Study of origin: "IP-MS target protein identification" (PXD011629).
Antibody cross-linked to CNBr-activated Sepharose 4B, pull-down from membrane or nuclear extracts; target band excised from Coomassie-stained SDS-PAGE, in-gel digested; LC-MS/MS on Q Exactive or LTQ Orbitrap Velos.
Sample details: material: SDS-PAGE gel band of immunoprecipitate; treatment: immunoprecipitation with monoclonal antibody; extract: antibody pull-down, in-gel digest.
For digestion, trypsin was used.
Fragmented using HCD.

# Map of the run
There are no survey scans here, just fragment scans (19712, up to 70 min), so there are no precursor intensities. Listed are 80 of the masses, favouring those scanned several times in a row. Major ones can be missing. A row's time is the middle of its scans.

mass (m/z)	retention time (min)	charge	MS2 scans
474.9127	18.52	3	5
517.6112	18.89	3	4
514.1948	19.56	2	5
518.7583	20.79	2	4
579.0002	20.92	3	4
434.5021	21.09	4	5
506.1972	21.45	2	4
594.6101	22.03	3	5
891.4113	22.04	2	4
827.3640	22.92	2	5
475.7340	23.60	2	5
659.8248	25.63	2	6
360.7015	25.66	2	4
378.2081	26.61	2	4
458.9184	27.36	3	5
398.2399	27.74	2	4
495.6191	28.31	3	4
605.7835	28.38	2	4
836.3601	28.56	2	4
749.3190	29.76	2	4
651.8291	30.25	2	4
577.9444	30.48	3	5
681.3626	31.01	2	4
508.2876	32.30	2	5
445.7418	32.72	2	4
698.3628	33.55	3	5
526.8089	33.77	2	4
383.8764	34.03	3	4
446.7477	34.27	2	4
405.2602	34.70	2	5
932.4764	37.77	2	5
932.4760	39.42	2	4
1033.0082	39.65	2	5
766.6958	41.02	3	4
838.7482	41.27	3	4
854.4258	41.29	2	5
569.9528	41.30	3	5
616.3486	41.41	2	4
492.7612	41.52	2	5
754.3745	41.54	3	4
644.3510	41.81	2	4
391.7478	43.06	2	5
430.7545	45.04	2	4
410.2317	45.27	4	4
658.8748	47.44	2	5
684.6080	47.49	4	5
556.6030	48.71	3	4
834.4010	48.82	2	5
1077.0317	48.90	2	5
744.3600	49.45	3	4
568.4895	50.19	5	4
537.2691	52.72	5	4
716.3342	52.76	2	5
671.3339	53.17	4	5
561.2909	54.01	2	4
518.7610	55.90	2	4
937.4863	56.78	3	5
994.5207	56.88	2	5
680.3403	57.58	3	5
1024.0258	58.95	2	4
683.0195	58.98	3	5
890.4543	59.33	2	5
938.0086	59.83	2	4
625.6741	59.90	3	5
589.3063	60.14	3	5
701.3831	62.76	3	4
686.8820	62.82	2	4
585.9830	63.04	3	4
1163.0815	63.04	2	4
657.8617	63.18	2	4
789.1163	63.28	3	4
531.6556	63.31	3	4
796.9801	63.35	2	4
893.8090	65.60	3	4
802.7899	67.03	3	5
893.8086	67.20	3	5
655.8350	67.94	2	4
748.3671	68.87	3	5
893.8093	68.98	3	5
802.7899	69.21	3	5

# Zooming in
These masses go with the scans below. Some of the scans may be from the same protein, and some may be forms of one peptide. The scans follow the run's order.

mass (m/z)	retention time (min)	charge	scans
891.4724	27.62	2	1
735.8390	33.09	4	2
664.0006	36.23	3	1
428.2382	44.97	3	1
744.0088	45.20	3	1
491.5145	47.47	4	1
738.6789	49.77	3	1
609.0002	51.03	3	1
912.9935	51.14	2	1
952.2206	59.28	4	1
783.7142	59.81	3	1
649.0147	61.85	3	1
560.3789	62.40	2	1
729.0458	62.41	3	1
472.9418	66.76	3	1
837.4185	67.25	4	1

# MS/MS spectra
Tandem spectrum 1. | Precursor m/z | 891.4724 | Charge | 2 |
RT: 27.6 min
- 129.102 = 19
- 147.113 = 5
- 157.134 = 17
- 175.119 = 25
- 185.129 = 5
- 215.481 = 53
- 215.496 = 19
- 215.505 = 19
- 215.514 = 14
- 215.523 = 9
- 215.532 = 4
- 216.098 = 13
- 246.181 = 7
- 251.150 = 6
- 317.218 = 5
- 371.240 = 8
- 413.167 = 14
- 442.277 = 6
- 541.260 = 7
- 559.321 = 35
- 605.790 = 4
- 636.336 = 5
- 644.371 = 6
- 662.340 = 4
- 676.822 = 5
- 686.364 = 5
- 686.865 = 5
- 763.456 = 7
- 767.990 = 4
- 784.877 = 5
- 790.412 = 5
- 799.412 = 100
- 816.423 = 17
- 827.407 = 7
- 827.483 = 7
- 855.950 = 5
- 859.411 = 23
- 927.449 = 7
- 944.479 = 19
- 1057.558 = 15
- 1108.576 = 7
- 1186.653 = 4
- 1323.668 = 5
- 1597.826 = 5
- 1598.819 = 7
Best candidate: AIPEGEKIQGDGAQAAVK
Reliability: secure, 99%
Lower-ranked matches: nothing close
Source protein: Calcium/calmodulin-dependent protein kinase type IV (CAMK4, Q16566, Homo sapiens)
Assignments:
147.113,y(1)
246.181,y(2)
317.218,y(3)
644.371,y(7)
816.423,y(9)
944.479,y(10)
1057.558,y(11)
686.364,y(14)(2+)
1597.826,y(16)
799.412,y(16)(2+)
855.950,y(17)(2+)
185.129,b(2)
129.102,y(1)-18
927.449,y(10)-17
790.412,y(16)-18(2+)
157.134,a(2)
413.167,int PEGE
541.260,int PEGEK
686.865,y(14)(2+) isotope
1598.819,y(16) isotope

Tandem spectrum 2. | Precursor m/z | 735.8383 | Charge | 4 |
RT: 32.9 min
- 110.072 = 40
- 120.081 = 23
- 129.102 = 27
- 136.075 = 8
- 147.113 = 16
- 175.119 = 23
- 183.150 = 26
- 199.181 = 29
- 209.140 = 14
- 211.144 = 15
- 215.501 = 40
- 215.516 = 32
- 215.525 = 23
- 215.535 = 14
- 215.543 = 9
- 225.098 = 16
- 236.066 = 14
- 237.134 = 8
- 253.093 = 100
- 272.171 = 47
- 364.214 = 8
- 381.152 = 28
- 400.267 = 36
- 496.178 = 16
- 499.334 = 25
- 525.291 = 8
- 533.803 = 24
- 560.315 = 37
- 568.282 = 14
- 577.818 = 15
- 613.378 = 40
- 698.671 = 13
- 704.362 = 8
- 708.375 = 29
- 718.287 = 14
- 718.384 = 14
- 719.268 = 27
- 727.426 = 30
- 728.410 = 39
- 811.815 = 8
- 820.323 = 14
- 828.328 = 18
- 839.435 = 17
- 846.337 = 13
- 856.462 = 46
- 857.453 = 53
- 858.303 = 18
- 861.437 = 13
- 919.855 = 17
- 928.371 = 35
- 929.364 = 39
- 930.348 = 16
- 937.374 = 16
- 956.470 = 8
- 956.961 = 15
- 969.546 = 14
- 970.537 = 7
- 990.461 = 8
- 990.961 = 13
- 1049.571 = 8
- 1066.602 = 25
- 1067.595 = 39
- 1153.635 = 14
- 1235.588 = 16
Best candidate: not identified

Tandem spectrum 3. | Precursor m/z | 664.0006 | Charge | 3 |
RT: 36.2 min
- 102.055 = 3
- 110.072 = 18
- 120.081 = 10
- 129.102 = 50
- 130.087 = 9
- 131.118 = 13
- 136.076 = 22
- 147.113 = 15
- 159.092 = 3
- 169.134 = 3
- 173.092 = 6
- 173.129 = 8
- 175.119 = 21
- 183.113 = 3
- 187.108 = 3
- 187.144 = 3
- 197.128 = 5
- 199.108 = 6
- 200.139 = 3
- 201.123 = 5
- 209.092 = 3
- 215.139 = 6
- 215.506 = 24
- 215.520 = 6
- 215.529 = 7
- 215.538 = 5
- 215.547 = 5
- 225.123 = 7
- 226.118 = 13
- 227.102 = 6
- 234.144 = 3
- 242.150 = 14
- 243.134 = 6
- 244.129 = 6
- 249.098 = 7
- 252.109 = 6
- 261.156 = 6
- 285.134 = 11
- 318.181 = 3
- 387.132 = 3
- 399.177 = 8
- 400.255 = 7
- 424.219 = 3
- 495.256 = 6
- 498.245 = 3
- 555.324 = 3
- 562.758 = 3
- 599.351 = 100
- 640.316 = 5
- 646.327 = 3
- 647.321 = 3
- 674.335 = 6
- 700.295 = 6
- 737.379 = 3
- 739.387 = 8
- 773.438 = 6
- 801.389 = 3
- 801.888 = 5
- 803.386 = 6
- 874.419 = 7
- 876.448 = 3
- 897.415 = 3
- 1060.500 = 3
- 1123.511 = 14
Best candidate: LQFHNVKPEC[+57.0215]LEAYNK
Reliability: secure, 98%
Lower-ranked matches: nothing close
Source protein: Protein NipSnap homolog 2 (NIPSNAP2, O75323, Homo sapiens)
Assignments:
147.113,y(1)
261.156,y(2)
424.219,y(3)
495.256,y(4)
737.379,y(6)
897.415,y(7)
1123.511,y(9)
801.389,y(13)(2+)
242.150,b(2)
640.316,b(5)
739.387,b(6)
129.102,y(1)-18
130.087,y(1)-17
244.129,y(2)-17
225.123,b(2)-17
387.132,int PEC[+57.0215]
399.177,int FHN
498.245,int FHNV
700.295,int PEC[+57.0215]LEA
102.055,imm E
110.072,imm H
120.081,imm F
136.076,imm Y
801.888,y(13)(2+) isotope

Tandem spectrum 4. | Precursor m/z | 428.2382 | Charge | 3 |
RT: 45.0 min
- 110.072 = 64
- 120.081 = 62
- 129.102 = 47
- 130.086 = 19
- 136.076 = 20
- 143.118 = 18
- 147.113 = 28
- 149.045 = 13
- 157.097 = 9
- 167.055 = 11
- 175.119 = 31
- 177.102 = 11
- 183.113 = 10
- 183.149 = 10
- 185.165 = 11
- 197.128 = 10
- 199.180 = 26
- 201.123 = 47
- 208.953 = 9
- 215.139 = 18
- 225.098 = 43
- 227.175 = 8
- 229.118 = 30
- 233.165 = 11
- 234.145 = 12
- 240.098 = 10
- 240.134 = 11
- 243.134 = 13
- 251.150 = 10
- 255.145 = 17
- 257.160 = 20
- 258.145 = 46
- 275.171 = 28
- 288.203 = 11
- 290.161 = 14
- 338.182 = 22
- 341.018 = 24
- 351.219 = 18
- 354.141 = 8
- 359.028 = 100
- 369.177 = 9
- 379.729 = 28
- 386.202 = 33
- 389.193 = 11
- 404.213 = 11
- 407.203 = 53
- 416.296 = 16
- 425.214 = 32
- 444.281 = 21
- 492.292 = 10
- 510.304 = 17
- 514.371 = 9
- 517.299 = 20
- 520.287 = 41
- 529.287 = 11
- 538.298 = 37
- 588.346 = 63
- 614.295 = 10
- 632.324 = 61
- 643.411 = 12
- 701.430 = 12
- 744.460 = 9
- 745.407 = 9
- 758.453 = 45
Best candidate: HSLSLLDLEQK
Reliability: secure, 99%
Lower-ranked matches: nothing close
Source protein: Peroxisomal biogenesis factor 3 (PEX3, P56589, Homo sapiens)
Assignments:
147.113,y(1)
275.171,y(2)
404.213,y(3)
517.299,y(4)
632.324,y(5)
745.407,y(6)
225.098,b(2)
338.182,b(3)
425.214,b(4)
538.298,b(5)
129.102,y(1)-18
130.086,y(1)-17
257.160,y(2)-18
258.145,y(2)-17
386.202,y(3)-18
407.203,b(4)-18
520.287,b(5)-18
510.304,a(5)
110.072,imm H

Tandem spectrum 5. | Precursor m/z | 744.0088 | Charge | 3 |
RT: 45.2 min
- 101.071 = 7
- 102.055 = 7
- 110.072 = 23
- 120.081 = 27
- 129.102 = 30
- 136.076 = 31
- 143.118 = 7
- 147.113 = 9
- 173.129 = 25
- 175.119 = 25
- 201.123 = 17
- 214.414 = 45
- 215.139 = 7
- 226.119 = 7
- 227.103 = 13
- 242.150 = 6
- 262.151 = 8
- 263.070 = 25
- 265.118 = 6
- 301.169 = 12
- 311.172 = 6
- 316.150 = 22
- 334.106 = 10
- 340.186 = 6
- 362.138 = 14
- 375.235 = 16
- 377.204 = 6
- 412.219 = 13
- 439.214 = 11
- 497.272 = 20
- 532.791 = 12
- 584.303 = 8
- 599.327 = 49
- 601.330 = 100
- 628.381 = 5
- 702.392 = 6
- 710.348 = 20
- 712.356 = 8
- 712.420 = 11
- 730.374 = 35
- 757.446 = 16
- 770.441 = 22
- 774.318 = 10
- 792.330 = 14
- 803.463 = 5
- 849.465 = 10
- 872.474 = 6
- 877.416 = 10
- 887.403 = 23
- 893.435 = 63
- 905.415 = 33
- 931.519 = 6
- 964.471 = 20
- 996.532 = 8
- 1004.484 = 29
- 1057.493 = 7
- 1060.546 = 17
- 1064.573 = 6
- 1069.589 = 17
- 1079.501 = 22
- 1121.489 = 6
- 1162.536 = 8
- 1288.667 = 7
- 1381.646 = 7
Best candidate: FFDHSGTLVM[+15.9949]DAYEPEISR
Reliability: secure, 99%
Lower-ranked matches: nothing close
Source protein: Signal peptidase complex subunit 2 (SPCS2, Q15005, Homo sapiens)
Assignments:
175.119,y(1)
262.151,y(2)
375.235,y(3)
601.330,y(5)
301.169,y(5)(2+)
730.374,y(6)
893.435,y(7)
964.471,y(8)
1079.501,y(9)
792.330,b(7)
905.415,b(8)
1004.484,b(9)
584.303,y(5)-17
712.356,y(6)-18
1162.536,y(10)-64
774.318,b(7)-18
887.403,b(8)-18
877.416,a(8)
173.129,int IS-28
201.123,int IS
215.139,int TL
227.103,int EP
263.070,int M[+15.9949]D
334.106,int M[+15.9949]DA
340.186,int PEI
362.138,int VM[+15.9949]D
102.055,imm E
110.072,imm H
120.081,imm F
136.076,imm Y

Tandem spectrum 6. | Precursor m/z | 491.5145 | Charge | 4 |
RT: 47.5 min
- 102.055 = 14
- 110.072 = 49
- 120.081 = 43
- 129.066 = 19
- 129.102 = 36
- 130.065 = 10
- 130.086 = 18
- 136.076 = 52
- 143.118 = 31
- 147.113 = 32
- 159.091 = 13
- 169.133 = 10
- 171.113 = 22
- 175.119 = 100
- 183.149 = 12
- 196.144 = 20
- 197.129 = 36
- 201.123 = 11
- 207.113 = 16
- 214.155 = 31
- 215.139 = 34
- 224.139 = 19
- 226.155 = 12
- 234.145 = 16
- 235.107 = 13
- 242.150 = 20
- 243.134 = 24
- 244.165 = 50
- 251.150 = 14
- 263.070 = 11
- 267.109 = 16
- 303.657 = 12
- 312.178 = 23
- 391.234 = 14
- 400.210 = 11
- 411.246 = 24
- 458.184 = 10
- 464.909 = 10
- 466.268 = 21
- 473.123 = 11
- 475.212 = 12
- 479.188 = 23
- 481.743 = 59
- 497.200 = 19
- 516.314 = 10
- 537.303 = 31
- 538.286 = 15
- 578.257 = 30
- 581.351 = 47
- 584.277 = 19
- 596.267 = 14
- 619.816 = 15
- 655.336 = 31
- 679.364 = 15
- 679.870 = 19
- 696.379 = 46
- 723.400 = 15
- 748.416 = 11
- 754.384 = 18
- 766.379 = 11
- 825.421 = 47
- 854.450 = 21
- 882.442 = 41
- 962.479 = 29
Best candidate: QILEAVAYLHEN[+0.9840]GIVHR
Reliability: secure, 99%
Lower-ranked matches: nothing close
Source protein: Calcium/calmodulin-dependent protein kinase type IV (CAMK4, Q16566, Homo sapiens)
Assignments:
175.119,y(1)
312.178,y(2)
411.246,y(3)
581.351,y(5)
696.379,y(6)
825.421,y(7)
962.479,y(8)
481.743,y(8)(2+)
538.286,y(9)(2+)
619.816,y(10)(2+)
655.336,y(11)(2+)
242.150,b(2)
224.139,b(2)-18
466.268,b(4)-18
537.303,b(5)-18
214.155,a(2)
143.118,int AV-28
171.113,int AV
207.113,int AY-28
215.139,int LE-28
235.107,int AY
243.134,int LE
251.150,int LH
267.109,int HE
102.055,imm E
110.072,imm H
136.076,imm Y

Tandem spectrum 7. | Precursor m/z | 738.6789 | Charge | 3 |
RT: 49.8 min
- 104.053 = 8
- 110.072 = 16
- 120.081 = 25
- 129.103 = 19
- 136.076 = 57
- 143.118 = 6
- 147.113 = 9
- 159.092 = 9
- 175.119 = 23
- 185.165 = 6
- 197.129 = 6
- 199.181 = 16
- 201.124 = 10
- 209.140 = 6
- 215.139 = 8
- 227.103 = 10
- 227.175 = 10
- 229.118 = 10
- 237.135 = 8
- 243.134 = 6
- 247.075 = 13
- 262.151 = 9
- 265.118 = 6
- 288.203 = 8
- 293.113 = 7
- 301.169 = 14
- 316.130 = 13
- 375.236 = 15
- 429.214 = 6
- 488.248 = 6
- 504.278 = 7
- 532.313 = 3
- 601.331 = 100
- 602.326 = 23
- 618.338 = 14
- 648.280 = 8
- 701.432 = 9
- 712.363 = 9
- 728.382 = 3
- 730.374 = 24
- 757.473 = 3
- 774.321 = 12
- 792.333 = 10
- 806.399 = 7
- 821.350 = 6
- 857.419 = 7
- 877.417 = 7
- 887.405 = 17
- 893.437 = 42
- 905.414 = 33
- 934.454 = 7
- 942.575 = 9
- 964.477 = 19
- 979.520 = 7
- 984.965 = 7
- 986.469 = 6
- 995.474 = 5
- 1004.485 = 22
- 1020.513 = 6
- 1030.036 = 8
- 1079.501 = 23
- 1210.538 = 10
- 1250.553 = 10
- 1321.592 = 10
Against scan 5, the neutral mass is about 15.99 Da lighter. Recurring here: scan 5's y(2), y(3), y(5), y(5)(2+), y(6), y(7), y(8) and y(9).
Best candidate: FFDHSGTLVMDAYEPEISR
Reliability: secure, 99%
Lower-ranked matches: nothing close
Source protein: Signal peptidase complex subunit 2 (SPCS2, Q15005, Homo sapiens)
Assignments:
175.119,y(1)
262.151,y(2)
375.236,y(3)
504.278,y(4)
601.331,y(5)
301.169,y(5)(2+)
730.374,y(6)
893.437,y(7)
964.477,y(8)
1079.501,y(9)
1210.538,y(10)
792.333,b(7)
905.414,b(8)
1004.485,b(9)
1250.553,b(11)
1321.592,b(12)
712.363,y(6)-18
774.321,b(7)-18
887.405,b(8)-18
986.469,b(9)-18
877.417,a(8)
197.129,int TL-18
201.124,int IS
215.139,int TL
227.103,int EP
243.134,int EI
247.075,int MD
265.118,int YE-28
293.113,int YE
104.053,imm M
110.072,imm H
120.081,imm F
136.076,imm Y

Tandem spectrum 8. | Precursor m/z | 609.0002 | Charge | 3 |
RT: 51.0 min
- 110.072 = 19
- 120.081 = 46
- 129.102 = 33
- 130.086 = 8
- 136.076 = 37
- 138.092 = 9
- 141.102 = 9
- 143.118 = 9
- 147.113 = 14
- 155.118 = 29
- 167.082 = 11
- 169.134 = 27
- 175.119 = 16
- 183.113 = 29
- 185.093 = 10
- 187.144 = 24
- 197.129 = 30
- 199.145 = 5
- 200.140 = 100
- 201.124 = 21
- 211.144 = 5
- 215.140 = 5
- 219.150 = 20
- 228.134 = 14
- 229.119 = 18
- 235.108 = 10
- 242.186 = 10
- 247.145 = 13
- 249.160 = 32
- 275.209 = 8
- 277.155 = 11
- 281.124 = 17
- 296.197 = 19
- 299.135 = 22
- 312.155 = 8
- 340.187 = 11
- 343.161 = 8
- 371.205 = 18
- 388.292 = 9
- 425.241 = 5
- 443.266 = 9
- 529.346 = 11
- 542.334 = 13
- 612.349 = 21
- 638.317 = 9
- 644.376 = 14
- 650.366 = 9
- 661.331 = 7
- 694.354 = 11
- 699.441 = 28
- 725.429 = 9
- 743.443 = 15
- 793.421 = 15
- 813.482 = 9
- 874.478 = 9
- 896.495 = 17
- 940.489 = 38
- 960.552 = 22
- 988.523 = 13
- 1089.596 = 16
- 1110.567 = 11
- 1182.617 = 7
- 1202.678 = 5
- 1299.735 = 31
Best candidate: NLPSNPLEFNPDVLKK
Reliability: secure, 99%
Lower-ranked matches: nothing close
Source protein: Isoform 6 of Extended synaptotagmin-2 (ESYT2, A0FGR8-6, Homo sapiens)
Assignments:
147.113,y(1)
275.209,y(2)
388.292,y(3)
699.441,y(6)
813.482,y(7)
960.552,y(8)
1089.596,y(9)
1202.678,y(10)
1299.735,y(11)
650.366,y(11)(2+)
228.134,b(2)
129.102,y(1)-18
130.086,y(1)-17
200.140,a(2)
281.124,int PSN-18
299.135,int PSN
312.155,int PDV
340.187,int PLE
425.241,int PDVL
638.317,int PSNPLE
120.081,imm F

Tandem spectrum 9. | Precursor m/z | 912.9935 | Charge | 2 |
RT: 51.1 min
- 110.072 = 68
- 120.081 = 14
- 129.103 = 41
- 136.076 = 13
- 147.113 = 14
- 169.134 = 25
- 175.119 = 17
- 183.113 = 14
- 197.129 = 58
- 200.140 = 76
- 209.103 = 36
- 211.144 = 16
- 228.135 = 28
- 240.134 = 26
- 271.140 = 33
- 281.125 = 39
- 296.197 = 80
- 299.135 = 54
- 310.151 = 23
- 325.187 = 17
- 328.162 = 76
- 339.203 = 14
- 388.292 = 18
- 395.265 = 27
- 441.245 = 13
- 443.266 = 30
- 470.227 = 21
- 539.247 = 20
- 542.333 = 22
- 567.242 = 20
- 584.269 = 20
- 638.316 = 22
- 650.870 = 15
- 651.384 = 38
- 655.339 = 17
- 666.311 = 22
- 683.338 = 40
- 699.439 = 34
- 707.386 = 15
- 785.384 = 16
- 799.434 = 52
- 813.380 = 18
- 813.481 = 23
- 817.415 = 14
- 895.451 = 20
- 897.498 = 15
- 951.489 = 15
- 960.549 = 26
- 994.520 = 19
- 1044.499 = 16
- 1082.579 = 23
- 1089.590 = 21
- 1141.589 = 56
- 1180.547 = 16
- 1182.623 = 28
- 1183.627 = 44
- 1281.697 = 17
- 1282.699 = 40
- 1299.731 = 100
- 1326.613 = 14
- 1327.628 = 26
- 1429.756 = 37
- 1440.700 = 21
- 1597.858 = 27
The same neutral mass as scan 8, at another charge and at about the same time. Recurring here: that scan's b(2), y(1), y(3), y(6), y(7), y(8), y(9) and y(11).
Best candidate: NLPSNPLEFNPDVLKK
Reliability: secure, 99%
Lower-ranked matches: nothing close
Source protein: Isoform 6 of Extended synaptotagmin-2 (ESYT2, A0FGR8-6, Homo sapiens)
Assignments:
147.113,y(1)
388.292,y(3)
699.439,y(6)
813.481,y(7)
960.549,y(8)
1089.590,y(9)
1299.731,y(11)
707.386,y(12)(2+)
1597.858,y(14)
799.434,y(14)(2+)
228.135,b(2)
325.187,b(3)
129.103,y(1)-18
1282.699,y(11)-17
200.140,a(2)
281.125,int PSN-18
299.135,int PSN
638.316,int PSNPLE
120.081,imm F

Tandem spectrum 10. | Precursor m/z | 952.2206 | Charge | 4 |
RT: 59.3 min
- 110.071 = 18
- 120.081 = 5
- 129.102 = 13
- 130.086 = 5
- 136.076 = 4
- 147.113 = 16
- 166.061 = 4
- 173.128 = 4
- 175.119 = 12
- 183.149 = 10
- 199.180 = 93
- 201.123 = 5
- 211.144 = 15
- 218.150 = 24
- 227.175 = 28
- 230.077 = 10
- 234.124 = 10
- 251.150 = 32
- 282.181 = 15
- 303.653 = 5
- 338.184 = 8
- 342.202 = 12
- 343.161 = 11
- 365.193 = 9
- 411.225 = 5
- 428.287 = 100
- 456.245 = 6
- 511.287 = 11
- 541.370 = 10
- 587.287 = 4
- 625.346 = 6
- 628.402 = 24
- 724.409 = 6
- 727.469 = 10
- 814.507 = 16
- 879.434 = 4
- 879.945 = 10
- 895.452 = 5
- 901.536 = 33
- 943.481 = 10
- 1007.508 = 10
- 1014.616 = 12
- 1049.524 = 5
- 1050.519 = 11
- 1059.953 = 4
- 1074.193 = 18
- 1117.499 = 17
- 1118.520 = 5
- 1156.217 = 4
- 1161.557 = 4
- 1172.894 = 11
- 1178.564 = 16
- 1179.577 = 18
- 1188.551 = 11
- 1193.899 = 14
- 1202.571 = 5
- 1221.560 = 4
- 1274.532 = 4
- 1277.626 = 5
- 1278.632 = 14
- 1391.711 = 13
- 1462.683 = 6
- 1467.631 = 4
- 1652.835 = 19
Best candidate: LLDNMAEFFRPTEQDLQHGNSM[+15.9949]NSLSSVSLPLAK
Reliability: probable, 85%
Lower-ranked matches: nothing close
Source protein: Peroxisomal biogenesis factor 3 (PEX3, P56589, Homo sapiens)
Assignments:
147.113,y(1)
218.150,y(2)
428.287,y(4)
541.370,y(5)
628.402,y(6)
727.469,y(7)
814.507,y(8)
901.536,y(9)
1014.616,y(10)
943.481,y(18)(2+)
1193.899,y(32)(3+)
227.175,b(2)
342.202,b(3)
456.245,b(4)
587.287,b(5)
129.102,y(1)-18
130.086,y(1)-17
201.123,y(2)-17
199.180,a(2)
183.149,int LP-28
211.144,int LP
230.077,int DN
282.181,int PLA
343.161,int LDN
110.071,imm H
120.081,imm F

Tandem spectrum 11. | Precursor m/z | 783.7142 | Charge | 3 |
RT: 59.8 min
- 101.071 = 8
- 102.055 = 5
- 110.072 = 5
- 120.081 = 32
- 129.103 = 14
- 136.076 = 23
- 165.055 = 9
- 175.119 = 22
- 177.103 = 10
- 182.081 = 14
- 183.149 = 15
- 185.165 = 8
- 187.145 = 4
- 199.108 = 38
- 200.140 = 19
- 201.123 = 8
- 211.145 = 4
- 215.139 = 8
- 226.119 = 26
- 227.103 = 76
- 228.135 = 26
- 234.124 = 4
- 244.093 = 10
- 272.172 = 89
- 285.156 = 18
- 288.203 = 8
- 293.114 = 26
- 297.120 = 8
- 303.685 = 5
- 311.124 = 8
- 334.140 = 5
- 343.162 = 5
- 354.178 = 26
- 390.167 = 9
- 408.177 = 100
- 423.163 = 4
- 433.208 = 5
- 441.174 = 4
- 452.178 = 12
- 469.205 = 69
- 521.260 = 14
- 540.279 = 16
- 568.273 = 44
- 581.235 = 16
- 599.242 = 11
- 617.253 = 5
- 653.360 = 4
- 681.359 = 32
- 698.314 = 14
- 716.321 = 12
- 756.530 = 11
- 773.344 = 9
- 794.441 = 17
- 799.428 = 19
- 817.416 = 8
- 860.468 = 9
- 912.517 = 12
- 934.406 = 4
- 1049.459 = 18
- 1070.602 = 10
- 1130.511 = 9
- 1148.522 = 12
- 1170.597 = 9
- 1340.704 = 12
Best candidate: EGQGSSAVGFEVPQQDVILPEY
Reliability: probable, 90%
Lower-ranked matches: nothing close
Source protein: Calcium/calmodulin-dependent protein kinase type IV (CAMK4, Q16566, Homo sapiens)
Assignments:
182.081,y(1)
311.124,y(2)
408.177,y(3)
521.260,y(4)
617.253,b(7)
716.321,b(8)
773.344,b(9)
1049.459,b(11)
1148.522,b(12)
293.114,y(2)-18
390.167,y(3)-18
297.120,b(3)-18
441.174,b(5)-18
599.242,b(7)-18
698.314,b(8)-18
1130.511,b(12)-18
102.055,a(1)
228.135,int AVG
334.140,int GFE
343.162,int QDV
354.178,int PQQ
433.208,int VGFE
469.205,int PQQD
568.273,int PQQDV
681.359,int PQQDVI
101.071,imm Q
120.081,imm F
136.076,imm Y

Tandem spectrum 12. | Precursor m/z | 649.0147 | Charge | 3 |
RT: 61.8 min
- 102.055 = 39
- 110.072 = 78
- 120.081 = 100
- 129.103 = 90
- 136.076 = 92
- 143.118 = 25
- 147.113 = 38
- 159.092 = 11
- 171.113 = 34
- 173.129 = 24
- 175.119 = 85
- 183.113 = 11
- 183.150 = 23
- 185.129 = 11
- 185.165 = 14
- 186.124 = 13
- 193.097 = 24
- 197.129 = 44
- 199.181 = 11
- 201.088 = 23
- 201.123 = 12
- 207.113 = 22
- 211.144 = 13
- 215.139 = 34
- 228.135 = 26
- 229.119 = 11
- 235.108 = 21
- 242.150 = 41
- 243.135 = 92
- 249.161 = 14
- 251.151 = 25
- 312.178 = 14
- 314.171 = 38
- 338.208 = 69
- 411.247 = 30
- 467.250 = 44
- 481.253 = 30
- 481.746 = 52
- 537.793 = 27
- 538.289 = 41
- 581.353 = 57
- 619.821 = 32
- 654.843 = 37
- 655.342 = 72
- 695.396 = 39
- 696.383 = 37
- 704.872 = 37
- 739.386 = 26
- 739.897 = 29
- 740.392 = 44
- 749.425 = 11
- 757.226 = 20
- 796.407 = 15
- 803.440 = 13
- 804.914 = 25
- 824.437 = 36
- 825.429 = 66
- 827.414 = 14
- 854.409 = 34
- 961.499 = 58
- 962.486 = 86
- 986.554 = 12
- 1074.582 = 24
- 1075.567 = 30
Against scan 6, this peptide measures about 18.01 Da lighter. The peaks in common include that scan's y(1), y(2), y(3) and y(5).
Best candidate: [-17.0265]-QILEAVAYLHENGIVHR
Reliability: secure, 99%
Lower-ranked matches: nothing close
Source protein: Calcium/calmodulin-dependent protein kinase type IV (CAMK4, Q16566, Homo sapiens)
Assignments:
175.119,y(1)
312.178,y(2)
411.247,y(3)
581.353,y(5)
695.396,y(6)
824.437,y(7)
961.499,y(8)
481.253,y(8)(2+)
1074.582,y(9)
537.793,y(9)(2+)
654.843,y(11)(2+)
739.897,y(13)(2+)
338.208,b(3)
467.250,b(4)
538.289,b(5)
207.113,b(2)-18
197.129,a(2)
242.150,int AVA
314.171,int LEA
102.055,imm E
110.072,imm H
136.076,imm Y
740.392,y(13)(2+) isotope

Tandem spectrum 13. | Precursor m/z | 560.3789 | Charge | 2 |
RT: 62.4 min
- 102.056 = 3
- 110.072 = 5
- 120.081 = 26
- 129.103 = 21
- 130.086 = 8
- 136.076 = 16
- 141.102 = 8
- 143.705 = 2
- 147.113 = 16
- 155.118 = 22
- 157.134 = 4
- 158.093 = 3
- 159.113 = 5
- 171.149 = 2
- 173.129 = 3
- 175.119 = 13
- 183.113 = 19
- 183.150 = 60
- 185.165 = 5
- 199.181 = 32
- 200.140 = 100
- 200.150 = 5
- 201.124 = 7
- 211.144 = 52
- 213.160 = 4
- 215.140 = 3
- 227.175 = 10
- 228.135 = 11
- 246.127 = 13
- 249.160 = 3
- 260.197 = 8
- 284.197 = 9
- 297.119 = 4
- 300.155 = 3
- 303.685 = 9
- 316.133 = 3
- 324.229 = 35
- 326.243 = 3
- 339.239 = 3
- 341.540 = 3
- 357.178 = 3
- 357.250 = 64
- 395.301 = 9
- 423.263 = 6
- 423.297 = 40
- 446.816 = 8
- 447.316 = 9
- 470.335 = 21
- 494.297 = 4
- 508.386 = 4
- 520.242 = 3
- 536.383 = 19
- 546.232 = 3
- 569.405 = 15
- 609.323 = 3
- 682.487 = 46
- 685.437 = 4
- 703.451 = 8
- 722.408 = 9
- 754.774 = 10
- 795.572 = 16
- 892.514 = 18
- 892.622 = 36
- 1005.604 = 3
Best candidate: NIPIIVLPLK
Reliability: secure, 99%
Lower-ranked matches: nothing close
Source protein: Immunoglobulin superfamily member 3 (IGSF3, O75054, Homo sapiens)
Assignments:
147.113,y(1)
260.197,y(2)
357.250,y(3)
470.335,y(4)
569.405,y(5)
682.487,y(6)
795.572,y(7)
892.622,y(8)
446.816,y(8)(2+)
228.135,b(2)
129.103,y(1)-18
130.086,y(1)-17
339.239,y(3)-18
200.140,a(2)
324.229,int IPI
326.243,int IIV
423.297,int PIIV
536.383,int PIIVL
447.316,y(8)(2+) isotope
Another precursor seems to contribute: ILGLLDAYLK, charge 2, m/z 559.84; its peaks: b(2) 227.175, b(3) 284.197, y(3) 423.263, y(4) 494.297, y(5) 609.323, y(6) 722.408, y(8) 892.514, y(9) 1005.604

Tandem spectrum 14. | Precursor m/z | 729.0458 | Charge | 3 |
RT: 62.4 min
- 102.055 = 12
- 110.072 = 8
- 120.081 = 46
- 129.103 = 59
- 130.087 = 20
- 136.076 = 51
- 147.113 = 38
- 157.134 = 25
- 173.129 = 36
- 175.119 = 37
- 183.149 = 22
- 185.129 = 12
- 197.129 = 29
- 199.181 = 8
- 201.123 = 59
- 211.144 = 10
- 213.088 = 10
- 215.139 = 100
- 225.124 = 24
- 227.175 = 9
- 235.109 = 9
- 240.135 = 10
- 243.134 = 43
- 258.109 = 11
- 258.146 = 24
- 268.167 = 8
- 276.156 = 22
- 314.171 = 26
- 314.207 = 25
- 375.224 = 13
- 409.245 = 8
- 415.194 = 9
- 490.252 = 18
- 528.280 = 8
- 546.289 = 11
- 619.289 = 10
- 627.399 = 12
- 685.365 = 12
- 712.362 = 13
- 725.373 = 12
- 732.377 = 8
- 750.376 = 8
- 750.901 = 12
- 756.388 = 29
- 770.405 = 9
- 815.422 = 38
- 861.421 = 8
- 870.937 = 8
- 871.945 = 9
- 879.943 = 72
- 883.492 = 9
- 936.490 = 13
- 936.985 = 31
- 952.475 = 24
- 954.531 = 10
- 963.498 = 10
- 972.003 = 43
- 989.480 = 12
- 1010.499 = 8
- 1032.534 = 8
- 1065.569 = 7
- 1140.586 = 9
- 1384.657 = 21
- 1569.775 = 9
Best candidate: ELALEEERLIQELEDVEK
Reliability: secure, 99%
Lower-ranked matches: nothing close
Source protein: Beclin-1 (BECN1, Q14457, Homo sapiens)
Assignments:
147.113,y(1)
276.156,y(2)
375.224,y(3)
490.252,y(4)
619.289,y(5)
732.377,y(6)
861.421,y(7)
989.480,y(8)
750.901,y(12)(2+)
815.422,y(13)(2+)
879.943,y(14)(2+)
936.490,y(15)(2+)
972.003,y(16)(2+)
243.134,b(2)
314.171,b(3)
129.103,y(1)-18
130.087,y(1)-17
258.146,y(2)-18
870.937,y(14)-18(2+)
963.498,y(16)-17(2+)
225.124,b(2)-18
409.245,b(4)-18
952.475,b(8)-18
102.055,a(1)
215.139,a(2)
157.134,int LA-28
185.129,int LA
199.181,int LI-28
227.175,int LI
258.109,int QE
415.194,int EER
528.280,int EERL

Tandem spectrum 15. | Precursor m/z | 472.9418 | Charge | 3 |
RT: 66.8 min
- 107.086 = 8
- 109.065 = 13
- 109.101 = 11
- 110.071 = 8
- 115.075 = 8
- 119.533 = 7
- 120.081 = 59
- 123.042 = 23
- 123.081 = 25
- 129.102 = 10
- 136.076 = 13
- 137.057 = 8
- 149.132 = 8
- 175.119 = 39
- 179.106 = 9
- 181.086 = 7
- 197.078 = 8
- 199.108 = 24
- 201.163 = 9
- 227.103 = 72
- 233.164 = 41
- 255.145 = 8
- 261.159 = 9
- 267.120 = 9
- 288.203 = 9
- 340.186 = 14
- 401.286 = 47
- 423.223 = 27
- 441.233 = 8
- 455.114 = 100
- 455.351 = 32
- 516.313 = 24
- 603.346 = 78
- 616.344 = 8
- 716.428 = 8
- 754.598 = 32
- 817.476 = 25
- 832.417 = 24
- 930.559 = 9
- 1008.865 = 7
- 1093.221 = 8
Best candidate: FIPEITISDILR
Reliability: secure, 99%
Lower-ranked matches: nothing close
Source protein: L-2-hydroxyglutarate dehydrogenase, mitochondrial (L2HGDH, Q9H9P8, Homo sapiens)
Assignments:
175.119,y(1)
288.203,y(2)
401.286,y(3)
516.313,y(4)
603.346,y(5)
716.428,y(6)
817.476,y(7)
930.559,y(8)
261.159,b(2)
233.164,a(2)
340.186,int IPE
441.233,int PEIT
120.081,imm F

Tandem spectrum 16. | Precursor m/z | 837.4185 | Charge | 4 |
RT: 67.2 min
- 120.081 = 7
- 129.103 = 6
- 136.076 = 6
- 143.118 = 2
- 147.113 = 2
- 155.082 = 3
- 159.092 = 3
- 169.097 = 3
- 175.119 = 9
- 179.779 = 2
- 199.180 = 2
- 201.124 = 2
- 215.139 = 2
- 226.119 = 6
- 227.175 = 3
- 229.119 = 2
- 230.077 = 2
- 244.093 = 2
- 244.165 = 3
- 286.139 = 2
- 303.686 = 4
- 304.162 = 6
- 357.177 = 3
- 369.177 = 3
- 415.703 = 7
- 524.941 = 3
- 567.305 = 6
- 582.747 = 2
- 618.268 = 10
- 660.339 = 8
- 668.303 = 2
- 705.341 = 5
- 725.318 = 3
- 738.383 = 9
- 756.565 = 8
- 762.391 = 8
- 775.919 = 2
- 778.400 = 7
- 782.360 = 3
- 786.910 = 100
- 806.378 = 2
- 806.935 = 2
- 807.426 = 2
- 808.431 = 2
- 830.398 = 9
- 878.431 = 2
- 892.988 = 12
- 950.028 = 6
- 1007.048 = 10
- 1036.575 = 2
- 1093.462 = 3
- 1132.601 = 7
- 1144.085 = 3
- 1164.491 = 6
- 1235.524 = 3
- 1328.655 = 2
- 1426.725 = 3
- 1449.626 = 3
Best candidate: DNEDGPQHTVAAVDLLVPGVGELFGGGLREER
Reliability: probable, 90%
Lower-ranked matches: nothing close
Source protein: Asparaginyl-tRNA synthetase (NARS2, Q96I59, Homo sapiens)
Assignments:
175.119,y(1)
304.162,y(2)
567.305,y(10)(2+)
660.339,y(12)(2+)
738.383,y(14)(2+)
786.910,y(15)(2+)
524.941,y(15)(3+)
892.988,y(17)(2+)
1007.048,y(19)(2+)
230.077,b(2)
1093.462,b(10)
1164.491,b(11)
582.747,b(11)(2+)
1235.524,b(12)
618.268,b(12)(2+)
1449.626,b(14)
725.318,b(14)(2+)
778.400,y(15)-17(2+)
155.082,int GP
199.180,int LL-28
201.124,int TV
226.119,int PQ
227.175,int LL
229.119,int DL
244.093,int NE
286.139,int AVD
357.177,int AAVD
120.081,imm F

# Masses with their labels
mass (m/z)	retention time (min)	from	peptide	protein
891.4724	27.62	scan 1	AIPEGEKIQGDGAQAAVK	CAMK4
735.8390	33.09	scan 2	unknown	-
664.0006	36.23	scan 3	LQFHNVKPEC[+57.0215]LEAYNK	NIPSNAP2
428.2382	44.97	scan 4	HSLSLLDLEQK	PEX3
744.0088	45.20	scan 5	FFDHSGTLVM[+15.9949]DAYEPEISR	SPCS2
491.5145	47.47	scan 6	QILEAVAYLHEN[+0.9840]GIVHR	CAMK4
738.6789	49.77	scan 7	FFDHSGTLVMDAYEPEISR	SPCS2
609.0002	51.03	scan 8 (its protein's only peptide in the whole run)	NLPSNPLEFNPDVLKK	ESYT2 (rests on one peptide)
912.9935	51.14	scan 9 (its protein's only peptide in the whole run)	NLPSNPLEFNPDVLKK	ESYT2 (rests on one peptide)
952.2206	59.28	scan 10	LLDNMAEFFRPTEQDLQHGNSM[+15.9949]NSLSSVSLPLAK	PEX3
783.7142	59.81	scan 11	EGQGSSAVGFEVPQQDVILPEY	CAMK4
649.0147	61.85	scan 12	[-17.0265]-QILEAVAYLHENGIVHR	CAMK4
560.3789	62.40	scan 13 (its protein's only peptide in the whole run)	NIPIIVLPLK	IGSF3 (rests on one peptide)
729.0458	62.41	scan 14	ELALEEERLIQELEDVEK	BECN1
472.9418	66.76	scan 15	FIPEITISDILR	L2HGDH
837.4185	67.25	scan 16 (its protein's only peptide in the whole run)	DNEDGPQHTVAAVDLLVPGVGELFGGGLREER	NARS2 (rests on one peptide)

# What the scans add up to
- Scans 1, 6, 11 and 12: 3 peptides of Calcium/calmodulin-dependent protein kinase type IV (CAMK4, Q16566, Homo sapiens). These scans cover residues 147-163, 371-388 and 452-473 of its 473 residues.
- Scans 4 and 10: 2 peptides of Peroxisomal biogenesis factor 3 (PEX3, P56589, Homo sapiens). These scans cover residues 198-208 and 291-324 of its 373 residues.